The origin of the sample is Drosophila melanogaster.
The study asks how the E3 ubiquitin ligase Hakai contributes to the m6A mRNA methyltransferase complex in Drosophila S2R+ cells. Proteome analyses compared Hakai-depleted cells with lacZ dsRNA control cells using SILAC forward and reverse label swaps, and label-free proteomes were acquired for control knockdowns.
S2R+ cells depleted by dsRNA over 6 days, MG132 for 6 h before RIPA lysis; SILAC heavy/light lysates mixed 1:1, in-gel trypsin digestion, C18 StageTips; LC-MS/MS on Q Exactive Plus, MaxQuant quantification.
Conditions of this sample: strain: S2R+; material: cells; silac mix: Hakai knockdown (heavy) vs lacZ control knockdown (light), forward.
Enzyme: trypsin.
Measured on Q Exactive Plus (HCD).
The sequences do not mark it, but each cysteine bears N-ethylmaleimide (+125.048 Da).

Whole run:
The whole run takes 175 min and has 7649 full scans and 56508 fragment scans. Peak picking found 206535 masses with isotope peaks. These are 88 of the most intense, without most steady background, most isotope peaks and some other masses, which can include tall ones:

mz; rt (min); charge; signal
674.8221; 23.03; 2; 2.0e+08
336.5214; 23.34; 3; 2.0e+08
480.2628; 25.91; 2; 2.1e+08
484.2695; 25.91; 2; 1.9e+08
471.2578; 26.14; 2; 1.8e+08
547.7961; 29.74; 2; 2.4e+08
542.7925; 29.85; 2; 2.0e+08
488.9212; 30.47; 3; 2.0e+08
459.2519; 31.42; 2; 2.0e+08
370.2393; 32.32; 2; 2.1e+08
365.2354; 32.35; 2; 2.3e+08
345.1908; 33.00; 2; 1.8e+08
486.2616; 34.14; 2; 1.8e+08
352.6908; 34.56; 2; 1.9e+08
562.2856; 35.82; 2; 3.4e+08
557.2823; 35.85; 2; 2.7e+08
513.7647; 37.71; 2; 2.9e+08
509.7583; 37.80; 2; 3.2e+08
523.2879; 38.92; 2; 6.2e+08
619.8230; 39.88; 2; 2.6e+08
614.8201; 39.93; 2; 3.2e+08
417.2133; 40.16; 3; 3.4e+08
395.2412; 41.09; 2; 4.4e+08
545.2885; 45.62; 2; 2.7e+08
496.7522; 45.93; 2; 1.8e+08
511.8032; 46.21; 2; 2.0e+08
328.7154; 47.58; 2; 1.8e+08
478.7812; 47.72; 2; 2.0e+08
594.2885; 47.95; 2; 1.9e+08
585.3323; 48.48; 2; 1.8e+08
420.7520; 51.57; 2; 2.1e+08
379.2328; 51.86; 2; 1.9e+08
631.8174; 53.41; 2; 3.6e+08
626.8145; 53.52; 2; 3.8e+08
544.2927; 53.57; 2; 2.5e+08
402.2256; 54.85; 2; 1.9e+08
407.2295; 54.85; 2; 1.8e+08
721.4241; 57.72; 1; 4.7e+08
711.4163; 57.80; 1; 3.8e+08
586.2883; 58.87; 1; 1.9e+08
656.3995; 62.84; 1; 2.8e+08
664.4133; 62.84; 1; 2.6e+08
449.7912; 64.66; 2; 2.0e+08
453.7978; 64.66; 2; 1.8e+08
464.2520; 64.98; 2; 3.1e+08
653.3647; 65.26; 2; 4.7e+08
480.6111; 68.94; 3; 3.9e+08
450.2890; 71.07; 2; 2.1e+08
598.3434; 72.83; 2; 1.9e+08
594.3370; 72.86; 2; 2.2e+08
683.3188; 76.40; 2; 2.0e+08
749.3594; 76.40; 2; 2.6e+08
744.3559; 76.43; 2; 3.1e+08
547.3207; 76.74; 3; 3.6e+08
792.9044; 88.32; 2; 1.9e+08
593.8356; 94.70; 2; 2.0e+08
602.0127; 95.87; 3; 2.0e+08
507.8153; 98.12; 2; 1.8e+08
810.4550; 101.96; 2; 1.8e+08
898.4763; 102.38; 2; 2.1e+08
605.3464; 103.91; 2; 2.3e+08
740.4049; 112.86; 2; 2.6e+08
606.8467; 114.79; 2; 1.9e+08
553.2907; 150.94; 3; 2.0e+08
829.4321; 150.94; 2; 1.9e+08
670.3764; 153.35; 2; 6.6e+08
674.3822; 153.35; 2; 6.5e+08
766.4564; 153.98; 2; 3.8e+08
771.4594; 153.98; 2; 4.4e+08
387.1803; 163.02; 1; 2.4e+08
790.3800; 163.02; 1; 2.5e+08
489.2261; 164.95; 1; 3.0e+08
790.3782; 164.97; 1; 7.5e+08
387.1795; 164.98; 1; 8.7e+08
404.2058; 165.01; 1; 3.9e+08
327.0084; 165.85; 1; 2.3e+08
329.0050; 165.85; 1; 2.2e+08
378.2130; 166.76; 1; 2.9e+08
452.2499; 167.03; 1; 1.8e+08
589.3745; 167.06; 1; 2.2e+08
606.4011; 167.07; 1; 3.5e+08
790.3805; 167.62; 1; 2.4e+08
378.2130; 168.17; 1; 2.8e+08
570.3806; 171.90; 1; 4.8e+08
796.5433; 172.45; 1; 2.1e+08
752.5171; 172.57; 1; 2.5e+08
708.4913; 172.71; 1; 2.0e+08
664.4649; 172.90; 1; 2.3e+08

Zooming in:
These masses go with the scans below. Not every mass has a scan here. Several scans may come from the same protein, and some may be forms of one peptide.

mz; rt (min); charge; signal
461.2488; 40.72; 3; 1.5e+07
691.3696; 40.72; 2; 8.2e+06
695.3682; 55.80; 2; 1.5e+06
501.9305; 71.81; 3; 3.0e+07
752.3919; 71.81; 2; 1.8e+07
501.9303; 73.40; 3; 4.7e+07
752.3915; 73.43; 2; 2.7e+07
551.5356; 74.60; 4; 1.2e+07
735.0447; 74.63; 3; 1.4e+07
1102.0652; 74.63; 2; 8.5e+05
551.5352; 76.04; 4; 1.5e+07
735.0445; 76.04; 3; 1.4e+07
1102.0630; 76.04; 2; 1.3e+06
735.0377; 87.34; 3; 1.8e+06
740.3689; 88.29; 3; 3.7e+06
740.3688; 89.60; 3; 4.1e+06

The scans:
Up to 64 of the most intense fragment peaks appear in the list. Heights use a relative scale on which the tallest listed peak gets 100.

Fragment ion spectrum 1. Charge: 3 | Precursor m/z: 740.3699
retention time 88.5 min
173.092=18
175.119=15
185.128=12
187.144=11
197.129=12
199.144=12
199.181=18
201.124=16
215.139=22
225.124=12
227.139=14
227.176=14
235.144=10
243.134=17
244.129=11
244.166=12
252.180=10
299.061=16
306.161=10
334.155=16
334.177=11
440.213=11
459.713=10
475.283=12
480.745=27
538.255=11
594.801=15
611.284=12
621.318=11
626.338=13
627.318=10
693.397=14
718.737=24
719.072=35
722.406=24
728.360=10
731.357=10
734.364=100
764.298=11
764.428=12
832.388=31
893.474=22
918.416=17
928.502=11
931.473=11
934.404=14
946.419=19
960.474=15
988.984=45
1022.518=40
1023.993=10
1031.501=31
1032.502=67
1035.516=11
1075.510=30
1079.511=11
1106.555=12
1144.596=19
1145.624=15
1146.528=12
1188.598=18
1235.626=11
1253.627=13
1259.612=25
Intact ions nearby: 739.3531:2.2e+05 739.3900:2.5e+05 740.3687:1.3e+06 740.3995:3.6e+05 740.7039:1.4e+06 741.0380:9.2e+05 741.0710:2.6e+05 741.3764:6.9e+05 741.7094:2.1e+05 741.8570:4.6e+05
Ranked matches:
1. (+42.01)-ISDSDRTTILDKCNETIK (unlikely)
From: Heat shock 70 kDa protein cognate 4 (Hsc70-4, P11147), if the peptide is right
Annotated peaks:
ion	m/z
IL-CO internal	199.181
a(2)	215.139
b(2)-H2O	225.124
IL internal	227.176
b(2)	243.134
DK internal	244.129
b(8)++	459.713
y(7)++	480.745
y(8)++	538.255
y(9)++	594.801
y(15)+++	621.318
parent-H2O+++	734.364
y(6)	832.388
b(8)	918.416
y(15)++	931.473
y(16)++	988.984
y(17)-NH3++	1023.993
b(9)	1031.501
y(17)++	1032.502
y(8)	1075.510
b(10)	1144.596
y(9)	1188.598
b(11)	1259.612

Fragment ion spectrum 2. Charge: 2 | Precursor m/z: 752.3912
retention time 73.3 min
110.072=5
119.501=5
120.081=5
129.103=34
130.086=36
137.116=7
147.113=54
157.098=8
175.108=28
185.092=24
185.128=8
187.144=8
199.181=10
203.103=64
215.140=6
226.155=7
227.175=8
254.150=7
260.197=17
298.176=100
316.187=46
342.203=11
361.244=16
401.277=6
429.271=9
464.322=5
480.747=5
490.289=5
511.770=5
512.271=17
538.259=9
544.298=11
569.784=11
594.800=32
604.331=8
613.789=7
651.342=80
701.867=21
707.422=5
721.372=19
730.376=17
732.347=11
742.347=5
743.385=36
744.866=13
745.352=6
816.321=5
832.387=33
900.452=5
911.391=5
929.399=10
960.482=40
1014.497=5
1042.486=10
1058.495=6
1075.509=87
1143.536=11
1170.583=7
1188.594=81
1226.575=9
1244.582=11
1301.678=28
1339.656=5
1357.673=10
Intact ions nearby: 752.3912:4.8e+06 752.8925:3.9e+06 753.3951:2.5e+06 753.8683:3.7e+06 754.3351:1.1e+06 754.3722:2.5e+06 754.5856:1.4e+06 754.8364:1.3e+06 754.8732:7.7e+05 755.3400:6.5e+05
Ranked matches:
1. TTILDKCNETIK (confident)
From: Heat shock 70 kDa protein cognate 4 (Hsc70-4, P11147)
Annotated peaks:
ion	m/z
y(1)-H2O	129.103
y(1)-NH3	130.086
y(1)	147.113
a(2)	175.108
b(2)-H2O	185.092
TI-CO internal	187.144
IL-CO internal	199.181
b(2)	203.103
TI internal	215.140
IL internal	227.175
y(2)	260.197
b(3)-H2O	298.176
b(3)	316.187
ILD internal	342.203
y(3)	361.244
a(4)	401.277
b(4)	429.271
y(7)++	480.747
y(4)	490.289
y(8)++	538.259
b(5)	544.298
y(9)++	594.800
y(5)	604.331
b(10)-H2O++	613.789
y(10)++	651.342
y(11)++	701.867
parent-H2O++	743.385
y(6)	832.387
b(7)	900.452
y(7)	960.482
b(8)	1014.497
y(8)	1075.509
b(9)	1143.536
y(9)-H2O	1170.583
y(9)	1188.594
b(10)-H2O	1226.575
b(10)	1244.582
y(10)	1301.678
b(11)-H2O	1339.656
b(11)	1357.673

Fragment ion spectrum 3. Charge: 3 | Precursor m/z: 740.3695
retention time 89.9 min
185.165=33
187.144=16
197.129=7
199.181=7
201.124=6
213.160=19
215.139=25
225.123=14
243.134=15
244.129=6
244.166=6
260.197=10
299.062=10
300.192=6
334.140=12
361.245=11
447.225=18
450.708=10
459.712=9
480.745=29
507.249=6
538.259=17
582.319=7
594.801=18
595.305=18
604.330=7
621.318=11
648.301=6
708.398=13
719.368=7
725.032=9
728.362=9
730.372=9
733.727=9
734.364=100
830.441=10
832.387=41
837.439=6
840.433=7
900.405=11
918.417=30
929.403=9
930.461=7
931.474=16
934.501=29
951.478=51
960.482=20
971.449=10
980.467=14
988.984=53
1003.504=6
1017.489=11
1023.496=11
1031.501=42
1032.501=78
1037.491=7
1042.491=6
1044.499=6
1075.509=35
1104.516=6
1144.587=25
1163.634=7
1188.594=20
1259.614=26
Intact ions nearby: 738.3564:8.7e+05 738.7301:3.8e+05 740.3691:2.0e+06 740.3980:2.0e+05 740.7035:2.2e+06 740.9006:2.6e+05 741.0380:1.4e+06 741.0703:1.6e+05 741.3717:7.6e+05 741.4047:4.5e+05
Against scan 2, the neutral mass is about 715.32 Da heavier. The peaks in common include that scan's y(5), y(6), y(7), y(7)++, y(8), y(8)++, y(9) and y(9)++. Shifted by that mass: that scan's b(2) to 918.417 (b(8) here), b(3) to 1031.501 (b(9) here), b(4) to 1144.587 (b(10) here), b(5) to 1259.614 (b(11) here).
Ranked matches:
1. (+42.01)-ISDSDRTTILDKCNETIK (likely)
From: Heat shock 70 kDa protein cognate 4 (Hsc70-4, P11147), if the peptide is right
Annotated peaks:
ion	m/z
a(2)	215.139
b(2)-H2O	225.123
b(2)	243.134
DK internal	244.129
y(2)	260.197
y(3)	361.245
b(8)-H2O++	450.708
b(8)++	459.712
y(7)++	480.745
b(9)-H2O++	507.249
y(8)++	538.259
y(9)++	594.801
y(9)++ iso1	595.305
y(5)	604.330
y(15)+++	621.318
parent-H2O+++	734.364
y(13)++	830.441
y(6)	832.387
b(8)-H2O	900.405
b(8)	918.417
y(15)++	931.474
y(7)	960.482
b(16)-H2O++	971.449
y(16)++	988.984
a(9)	1003.504
y(17)-H2O++	1023.496
b(9)	1031.501
y(17)++	1032.501
y(8)	1075.509
b(10)	1144.587
y(9)	1188.594
b(11)	1259.614

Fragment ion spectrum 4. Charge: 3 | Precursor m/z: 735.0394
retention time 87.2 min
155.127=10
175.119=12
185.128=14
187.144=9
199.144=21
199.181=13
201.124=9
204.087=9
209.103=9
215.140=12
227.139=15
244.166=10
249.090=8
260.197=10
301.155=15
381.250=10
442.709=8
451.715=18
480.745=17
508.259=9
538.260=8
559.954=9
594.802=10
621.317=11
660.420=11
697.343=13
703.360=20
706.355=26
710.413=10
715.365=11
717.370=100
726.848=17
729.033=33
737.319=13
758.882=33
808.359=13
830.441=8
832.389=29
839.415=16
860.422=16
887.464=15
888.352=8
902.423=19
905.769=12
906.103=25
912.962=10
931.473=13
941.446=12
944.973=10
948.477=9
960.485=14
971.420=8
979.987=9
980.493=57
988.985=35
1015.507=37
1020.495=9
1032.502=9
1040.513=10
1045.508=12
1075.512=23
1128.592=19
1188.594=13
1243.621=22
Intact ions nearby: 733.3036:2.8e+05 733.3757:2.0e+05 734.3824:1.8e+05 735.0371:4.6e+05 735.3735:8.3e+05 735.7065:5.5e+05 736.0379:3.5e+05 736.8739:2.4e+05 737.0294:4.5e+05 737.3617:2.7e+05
Relative to scan 2, the neutral mass is about 699.33 Da heavier. Shared peaks include scan 2's y(2), y(6), y(7), y(7)++, y(8), y(8)++, y(9) and y(9)++. Moved by the same mass: that scan's b(2) to 902.423 (b(8) here), b(3) to 1015.507 (b(9) here), b(4) to 1128.592 (b(10) here), b(5) to 1243.621 (b(11) here).
Ranked matches:
1. (+26.02)-ISDSDRTTILDKCNETIK (possible)
From: Heat shock 70 kDa protein cognate 4 (Hsc70-4, P11147), if the peptide is right
Annotated peaks:
ion	m/z
a(2)	199.144
b(2)	227.139
y(2)	260.197
b(8)-H2O++	442.709
b(8)++	451.715
y(7)++	480.745
b(9)++	508.259
y(8)++	538.260
y(9)++	594.802
y(15)+++	621.317
parent-H2O+++	729.033
y(13)++	830.441
y(6)	832.389
b(8)	902.423
y(15)++	931.473
y(7)	960.485
y(16)-H2O++	979.987
y(16)++	988.985
b(9)	1015.507
y(17)++	1032.502
y(8)	1075.512
b(10)	1128.592
y(9)	1188.594
b(11)	1243.621

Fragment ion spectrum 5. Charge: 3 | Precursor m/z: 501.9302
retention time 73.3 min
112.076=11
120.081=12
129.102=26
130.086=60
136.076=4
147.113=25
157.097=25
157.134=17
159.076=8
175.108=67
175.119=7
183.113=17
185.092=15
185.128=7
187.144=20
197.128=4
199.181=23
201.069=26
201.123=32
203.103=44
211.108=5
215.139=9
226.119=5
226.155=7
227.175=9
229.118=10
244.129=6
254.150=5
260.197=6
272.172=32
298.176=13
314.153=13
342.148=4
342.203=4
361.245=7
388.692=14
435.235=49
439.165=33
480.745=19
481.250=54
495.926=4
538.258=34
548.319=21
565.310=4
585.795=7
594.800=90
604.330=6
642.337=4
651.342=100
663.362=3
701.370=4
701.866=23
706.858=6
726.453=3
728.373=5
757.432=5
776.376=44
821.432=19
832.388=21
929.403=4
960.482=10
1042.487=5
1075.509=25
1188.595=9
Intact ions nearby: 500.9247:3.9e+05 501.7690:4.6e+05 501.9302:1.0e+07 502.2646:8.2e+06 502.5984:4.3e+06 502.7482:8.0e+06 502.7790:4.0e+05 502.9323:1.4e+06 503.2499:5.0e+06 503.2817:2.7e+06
Same neutral mass as scan 2, in a different charge state and at about the same time. Recurring here: that scan's y(7), y(7)++, y(8), y(8)++, y(9), y(9)++, y(10)++ and y(11)++.
Ranked matches:
1. TTILDKCNETIK (confident)
From: Heat shock 70 kDa protein cognate 4 (Hsc70-4, P11147)
Annotated peaks:
ion	m/z
y(1)-H2O	129.102
y(1)-NH3	130.086
y(1)	147.113
a(2)	175.108
b(2)-H2O	185.092
TI-CO internal	187.144
TI-H2O internal	197.128
IL-CO internal	199.181
LD-CO internal	201.123
b(2)	203.103
TI internal	215.139
IL internal	227.175
LD internal	229.118
DK internal	244.129
y(2)	260.197
b(3)-H2O	298.176
ILD internal	342.203
y(3)	361.245
y(7)++	480.745
parent-H2O+++	495.926
y(8)++	538.258
y(9)-H2O++	585.795
y(9)++	594.800
y(5)	604.330
y(10)-H2O++	642.337
y(10)++	651.342
y(11)++	701.866
y(6)	832.388
y(7)	960.482
y(8)	1075.509
y(9)	1188.595

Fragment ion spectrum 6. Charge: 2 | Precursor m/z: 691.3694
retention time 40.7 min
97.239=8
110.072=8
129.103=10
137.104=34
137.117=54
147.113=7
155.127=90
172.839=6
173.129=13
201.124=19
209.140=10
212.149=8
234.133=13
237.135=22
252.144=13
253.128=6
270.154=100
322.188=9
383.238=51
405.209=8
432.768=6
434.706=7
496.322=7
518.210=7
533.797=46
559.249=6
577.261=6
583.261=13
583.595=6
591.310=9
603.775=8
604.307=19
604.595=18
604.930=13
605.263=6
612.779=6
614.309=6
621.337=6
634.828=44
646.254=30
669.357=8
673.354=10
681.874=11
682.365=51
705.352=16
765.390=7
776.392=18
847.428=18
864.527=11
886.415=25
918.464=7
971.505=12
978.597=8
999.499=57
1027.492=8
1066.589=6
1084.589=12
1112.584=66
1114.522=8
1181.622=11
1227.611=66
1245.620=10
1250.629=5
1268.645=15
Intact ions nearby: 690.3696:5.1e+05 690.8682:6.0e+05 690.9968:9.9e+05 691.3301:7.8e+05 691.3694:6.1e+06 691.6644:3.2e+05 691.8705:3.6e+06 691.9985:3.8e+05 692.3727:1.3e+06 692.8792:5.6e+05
Ranked matches:
1. ISDSDR(+10.01)TTILDK(+8.01) (confident)
From: Heat shock 70 kDa protein cognate 4 (Hsc70-4, P11147)
Annotated peaks:
ion	m/z
y(1)-H2O	137.117
y(1)	155.127
a(2)	173.129
b(2)	201.124
y(2)-H2O	252.144
y(2)-NH3	253.128
y(2)	270.154
y(3)	383.238
y(7)++	432.768
b(8)-H2O++	434.706
y(4)	496.322
b(5)	518.210
y(9)++	533.797
y(10)++	591.310
b(11)++	614.309
y(11)++	634.828
parent-H2O++	682.365
y(7)	864.527
b(8)	886.415
a(9)	971.505
b(9)	999.499
y(9)	1066.589
a(10)	1084.589
b(10)	1112.584
y(10)	1181.622
b(11)	1227.611
y(11)-H2O	1250.629
y(11)	1268.645

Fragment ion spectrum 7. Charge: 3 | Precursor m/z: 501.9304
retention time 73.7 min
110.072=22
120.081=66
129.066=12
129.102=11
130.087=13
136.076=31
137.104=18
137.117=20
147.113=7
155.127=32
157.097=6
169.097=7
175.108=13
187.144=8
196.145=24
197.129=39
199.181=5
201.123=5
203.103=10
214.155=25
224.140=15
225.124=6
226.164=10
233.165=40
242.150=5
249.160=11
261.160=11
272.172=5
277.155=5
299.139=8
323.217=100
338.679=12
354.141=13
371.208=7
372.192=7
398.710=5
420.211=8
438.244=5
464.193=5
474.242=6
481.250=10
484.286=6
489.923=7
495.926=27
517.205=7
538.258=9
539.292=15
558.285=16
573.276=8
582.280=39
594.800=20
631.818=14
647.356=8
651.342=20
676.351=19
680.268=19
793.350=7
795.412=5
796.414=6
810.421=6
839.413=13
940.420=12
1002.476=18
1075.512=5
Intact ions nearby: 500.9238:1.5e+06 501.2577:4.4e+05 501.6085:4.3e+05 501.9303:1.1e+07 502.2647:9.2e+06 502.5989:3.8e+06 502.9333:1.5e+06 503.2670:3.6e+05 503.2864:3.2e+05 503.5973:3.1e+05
Same precursor as scan 5 and at about the same time. Recurring here: that scan's b(2), y(1), y(8), y(8)++, y(9)++ and y(10)++.
Ranked matches:
1. TTILDKCNETIK (probable)
From: Heat shock 70 kDa protein cognate 4 (Hsc70-4, P11147)
Annotated peaks:
ion	m/z
y(1)-H2O	129.102
y(1)-NH3	130.087
y(1)	147.113
a(2)	175.108
b(2)	203.103
parent-H2O+++	495.926
y(8)++	538.258
y(9)++	594.800
y(10)++	651.342
y(8)	1075.512

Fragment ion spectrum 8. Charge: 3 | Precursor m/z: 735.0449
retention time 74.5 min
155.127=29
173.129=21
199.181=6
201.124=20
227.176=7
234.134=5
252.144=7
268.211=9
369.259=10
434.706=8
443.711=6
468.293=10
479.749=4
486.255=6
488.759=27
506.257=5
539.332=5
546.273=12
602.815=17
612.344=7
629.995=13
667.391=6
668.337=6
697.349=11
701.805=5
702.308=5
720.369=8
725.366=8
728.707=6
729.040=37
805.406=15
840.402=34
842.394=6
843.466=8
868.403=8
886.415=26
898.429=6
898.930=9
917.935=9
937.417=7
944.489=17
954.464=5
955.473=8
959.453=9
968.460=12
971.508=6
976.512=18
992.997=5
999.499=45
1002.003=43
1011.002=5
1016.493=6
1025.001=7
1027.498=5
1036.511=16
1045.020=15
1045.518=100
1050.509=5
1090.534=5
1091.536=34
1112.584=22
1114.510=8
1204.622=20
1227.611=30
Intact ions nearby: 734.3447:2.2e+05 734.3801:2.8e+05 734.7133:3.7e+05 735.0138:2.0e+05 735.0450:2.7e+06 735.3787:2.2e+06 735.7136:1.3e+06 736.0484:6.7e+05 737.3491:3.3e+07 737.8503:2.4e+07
Relative to scan 6, this peptide measures about 821.39 Da heavier. The peaks in common include that scan's b(2), b(8), b(9), b(10), b(11) and y(1). Shifted by that mass, divided by the ion's charge: that scan's b(11)++ to 1025.001 (b(17)++ here), y(2) to 1091.536 (y(8) here), y(3) to 1204.622 (y(9) here), y(7)++ to 843.466 (y(13)++ here), y(9)++ to 944.489 (y(15)++ here).
Ranked matches:
1. ISDSDR(+10.01)TTILDK(+8.01)CNETIK(+8.01) (confident)
From: Heat shock 70 kDa protein cognate 4 (Hsc70-4, P11147)
Annotated peaks:
ion	m/z
y(1)	155.127
a(2)	173.129
IL-CO internal	199.181
b(2)	201.124
IL internal	227.176
DK(+8.01) internal	252.144
y(2)	268.211
y(3)	369.259
b(8)-H2O++	434.706
b(8)++	443.711
y(7)-H2O++	479.749
y(7)++	488.759
y(8)++	546.273
y(9)++	602.815
y(5)	612.344
y(15)+++	629.995
y(16)+++	668.337
y(17)+++	697.349
parent-H2O+++	729.040
y(6)	840.402
y(13)++	843.466
b(8)-H2O	868.403
b(8)	886.415
b(15)++	917.935
y(15)++	944.489
b(16)-H2O++	959.453
b(16)++	968.460
a(9)	971.508
y(7)	976.512
y(16)-H2O++	992.997
b(9)	999.499
y(16)++	1002.003
b(17)-NH3++	1016.493
b(17)++	1025.001
y(17)-H2O++	1036.511
y(17)++	1045.518
y(8)	1091.536
b(10)	1112.584
y(9)	1204.622
b(11)	1227.611

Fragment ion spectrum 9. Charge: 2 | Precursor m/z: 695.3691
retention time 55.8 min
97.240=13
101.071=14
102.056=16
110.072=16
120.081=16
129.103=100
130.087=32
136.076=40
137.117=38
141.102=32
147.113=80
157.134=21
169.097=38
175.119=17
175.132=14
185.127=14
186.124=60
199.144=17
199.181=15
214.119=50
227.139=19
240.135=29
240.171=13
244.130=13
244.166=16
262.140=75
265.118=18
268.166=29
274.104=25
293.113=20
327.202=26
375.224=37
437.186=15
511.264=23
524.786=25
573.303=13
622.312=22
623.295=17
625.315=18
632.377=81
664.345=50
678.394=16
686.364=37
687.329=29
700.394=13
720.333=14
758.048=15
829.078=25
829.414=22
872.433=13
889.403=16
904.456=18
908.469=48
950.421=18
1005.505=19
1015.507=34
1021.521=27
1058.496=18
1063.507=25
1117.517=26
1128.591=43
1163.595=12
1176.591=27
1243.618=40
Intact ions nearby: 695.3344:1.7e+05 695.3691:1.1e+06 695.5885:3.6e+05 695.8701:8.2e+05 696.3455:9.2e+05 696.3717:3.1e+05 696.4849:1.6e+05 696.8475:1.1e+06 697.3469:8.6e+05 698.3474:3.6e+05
Ranked matches:
1. (+26.02)-ISDSDRTTILDK (unlikely)
From: Heat shock 70 kDa protein cognate 4 (Hsc70-4, P11147), if the peptide is right
Annotated peaks:
ion	m/z
y(1)-H2O	129.103
y(1)-NH3	130.087
y(1)	147.113
a(2)	199.144
b(2)	227.139
y(2)-H2O	244.130
y(2)	262.140
y(3)	375.224
y(9)++	524.786
b(11)++	622.312
parent-H2O++	686.364
b(9)	1015.507
b(10)	1128.591
y(10)	1163.595
b(11)	1243.618

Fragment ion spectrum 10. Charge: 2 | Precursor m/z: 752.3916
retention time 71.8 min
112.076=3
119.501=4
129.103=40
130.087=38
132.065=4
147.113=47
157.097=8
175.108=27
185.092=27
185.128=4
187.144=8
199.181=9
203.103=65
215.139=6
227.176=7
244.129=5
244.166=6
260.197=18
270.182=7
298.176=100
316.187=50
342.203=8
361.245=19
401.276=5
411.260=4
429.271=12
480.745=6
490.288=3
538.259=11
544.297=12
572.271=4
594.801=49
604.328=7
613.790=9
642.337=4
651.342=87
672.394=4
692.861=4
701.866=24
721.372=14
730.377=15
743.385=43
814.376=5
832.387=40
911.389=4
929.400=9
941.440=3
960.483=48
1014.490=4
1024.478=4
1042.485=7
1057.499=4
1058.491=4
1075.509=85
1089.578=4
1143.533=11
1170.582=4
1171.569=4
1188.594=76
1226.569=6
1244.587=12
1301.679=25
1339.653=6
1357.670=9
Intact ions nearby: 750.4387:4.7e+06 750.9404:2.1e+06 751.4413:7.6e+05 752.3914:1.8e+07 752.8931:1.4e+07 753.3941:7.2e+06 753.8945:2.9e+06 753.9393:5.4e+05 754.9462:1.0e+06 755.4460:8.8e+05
The same neutral mass as scan 5, at another charge, but 2 min earlier. Shared peaks include that scan's y(7), y(7)++, y(8), y(8)++, y(9), y(9)++, y(10)++ and y(11)++.
Ranked matches:
1. TTILDKCNETIK (confident)
From: Heat shock 70 kDa protein cognate 4 (Hsc70-4, P11147)
Annotated peaks:
ion	m/z
y(1)-H2O	129.103
y(1)-NH3	130.087
y(1)	147.113
a(2)	175.108
b(2)-H2O	185.092
TI-CO internal	187.144
IL-CO internal	199.181
b(2)	203.103
TI internal	215.139
IL internal	227.176
DK internal	244.129
y(2)	260.197
b(3)-H2O	298.176
b(3)	316.187
ILD internal	342.203
y(3)	361.245
a(4)	401.276
b(4)-H2O	411.260
b(4)	429.271
y(7)++	480.745
y(4)	490.288
y(8)++	538.259
b(5)	544.297
b(9)++	572.271
y(9)++	594.801
y(5)	604.328
b(10)-H2O++	613.790
y(10)-H2O++	642.337
y(10)++	651.342
b(6)	672.394
y(11)-H2O++	692.861
y(11)++	701.866
parent-H2O++	743.385
y(6)-H2O	814.376
y(6)	832.387
y(7)	960.483
b(8)	1014.490
y(8)-H2O	1057.499
y(8)-NH3	1058.491
y(8)	1075.509
b(9)	1143.533
y(9)-H2O	1170.582
y(9)-NH3	1171.569
y(9)	1188.594
b(10)-H2O	1226.569
b(10)	1244.587
y(10)	1301.679
b(11)-H2O	1339.653
b(11)	1357.670

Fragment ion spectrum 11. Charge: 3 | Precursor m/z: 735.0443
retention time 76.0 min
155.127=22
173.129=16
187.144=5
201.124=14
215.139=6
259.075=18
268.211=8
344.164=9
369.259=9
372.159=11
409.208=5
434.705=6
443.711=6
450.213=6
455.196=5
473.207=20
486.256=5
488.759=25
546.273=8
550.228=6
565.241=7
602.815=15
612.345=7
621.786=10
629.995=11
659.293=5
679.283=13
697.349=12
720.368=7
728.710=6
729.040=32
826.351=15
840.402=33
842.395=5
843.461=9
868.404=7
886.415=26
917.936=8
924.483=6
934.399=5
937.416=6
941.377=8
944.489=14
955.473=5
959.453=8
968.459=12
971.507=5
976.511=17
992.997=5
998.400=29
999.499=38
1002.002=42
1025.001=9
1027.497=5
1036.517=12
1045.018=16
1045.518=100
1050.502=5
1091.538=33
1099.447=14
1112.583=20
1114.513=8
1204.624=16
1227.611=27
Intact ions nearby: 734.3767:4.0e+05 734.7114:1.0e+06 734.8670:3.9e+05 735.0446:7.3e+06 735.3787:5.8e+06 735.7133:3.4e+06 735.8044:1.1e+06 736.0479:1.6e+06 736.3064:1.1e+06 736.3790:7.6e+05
Same precursor as scan 8. Recurring here: that scan's y(9), y(9)++, y(13)++, y(15)++, y(15)+++, y(16)++, y(17)++ and y(17)+++.
Ranked matches:
1. ISDSDR(+10.01)TTILDK(+8.01)CNETIK(+8.01) (confident)
From: Heat shock 70 kDa protein cognate 4 (Hsc70-4, P11147)
Annotated peaks:
ion	m/z
y(1)	155.127
a(2)	173.129
TI-CO internal	187.144
b(2)	201.124
TI internal	215.139
y(2)	268.211
y(3)	369.259
b(8)-H2O++	434.705
b(8)++	443.711
y(7)++	488.759
y(8)++	546.273
y(9)++	602.815
y(5)	612.345
y(15)+++	629.995
y(17)+++	697.349
parent-H2O+++	729.040
y(6)	840.402
y(13)++	843.461
b(8)-H2O	868.404
b(8)	886.415
b(15)++	917.936
y(15)++	944.489
b(16)-H2O++	959.453
b(16)++	968.459
a(9)	971.507
y(7)	976.511
y(16)-H2O++	992.997
b(9)	999.499
y(16)++	1002.002
b(17)++	1025.001
y(17)-H2O++	1036.517
y(17)++	1045.518
y(8)	1091.538
b(10)	1112.583
y(9)	1204.624
b(11)	1227.611

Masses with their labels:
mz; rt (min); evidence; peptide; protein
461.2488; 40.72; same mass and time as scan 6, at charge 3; ISDSDR(+10.01)TTILDK(+8.01); Hsc70-4
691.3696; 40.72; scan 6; ISDSDR(+10.01)TTILDK(+8.01); Hsc70-4
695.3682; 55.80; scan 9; (+26.02)-ISDSDRTTILDK (only a guess); Hsc70-4, if the peptide is right
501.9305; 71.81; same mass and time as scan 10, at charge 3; TTILDKCNETIK; Hsc70-4
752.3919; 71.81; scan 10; TTILDKCNETIK; Hsc70-4
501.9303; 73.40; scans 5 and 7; TTILDKCNETIK; Hsc70-4
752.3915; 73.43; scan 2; TTILDKCNETIK; Hsc70-4
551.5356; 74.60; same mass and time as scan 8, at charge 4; ISDSDR(+10.01)TTILDK(+8.01)CNETIK(+8.01); Hsc70-4
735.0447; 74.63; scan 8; ISDSDR(+10.01)TTILDK(+8.01)CNETIK(+8.01); Hsc70-4
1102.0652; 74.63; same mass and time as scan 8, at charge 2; ISDSDR(+10.01)TTILDK(+8.01)CNETIK(+8.01); Hsc70-4
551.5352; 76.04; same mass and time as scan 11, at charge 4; ISDSDR(+10.01)TTILDK(+8.01)CNETIK(+8.01); Hsc70-4
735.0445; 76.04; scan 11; ISDSDR(+10.01)TTILDK(+8.01)CNETIK(+8.01); Hsc70-4
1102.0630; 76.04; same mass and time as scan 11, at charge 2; ISDSDR(+10.01)TTILDK(+8.01)CNETIK(+8.01); Hsc70-4
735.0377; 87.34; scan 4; (+26.02)-ISDSDRTTILDKCNETIK (uncertain); Hsc70-4, if the peptide is right
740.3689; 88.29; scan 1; (+42.01)-ISDSDRTTILDKCNETIK (only a guess); Hsc70-4, if the peptide is right
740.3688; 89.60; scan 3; (+42.01)-ISDSDRTTILDKCNETIK (uncertain); Hsc70-4, if the peptide is right

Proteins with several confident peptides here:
- Scans 2, 5, 6, 7, 8, 10 and 11: 3 peptides of Heat shock 70 kDa protein cognate 4 (Hsc70-4, P11147). These scans cover residues 562-579 of its 651 residues. Scans 1, 3, 4 and 9 may belong here too.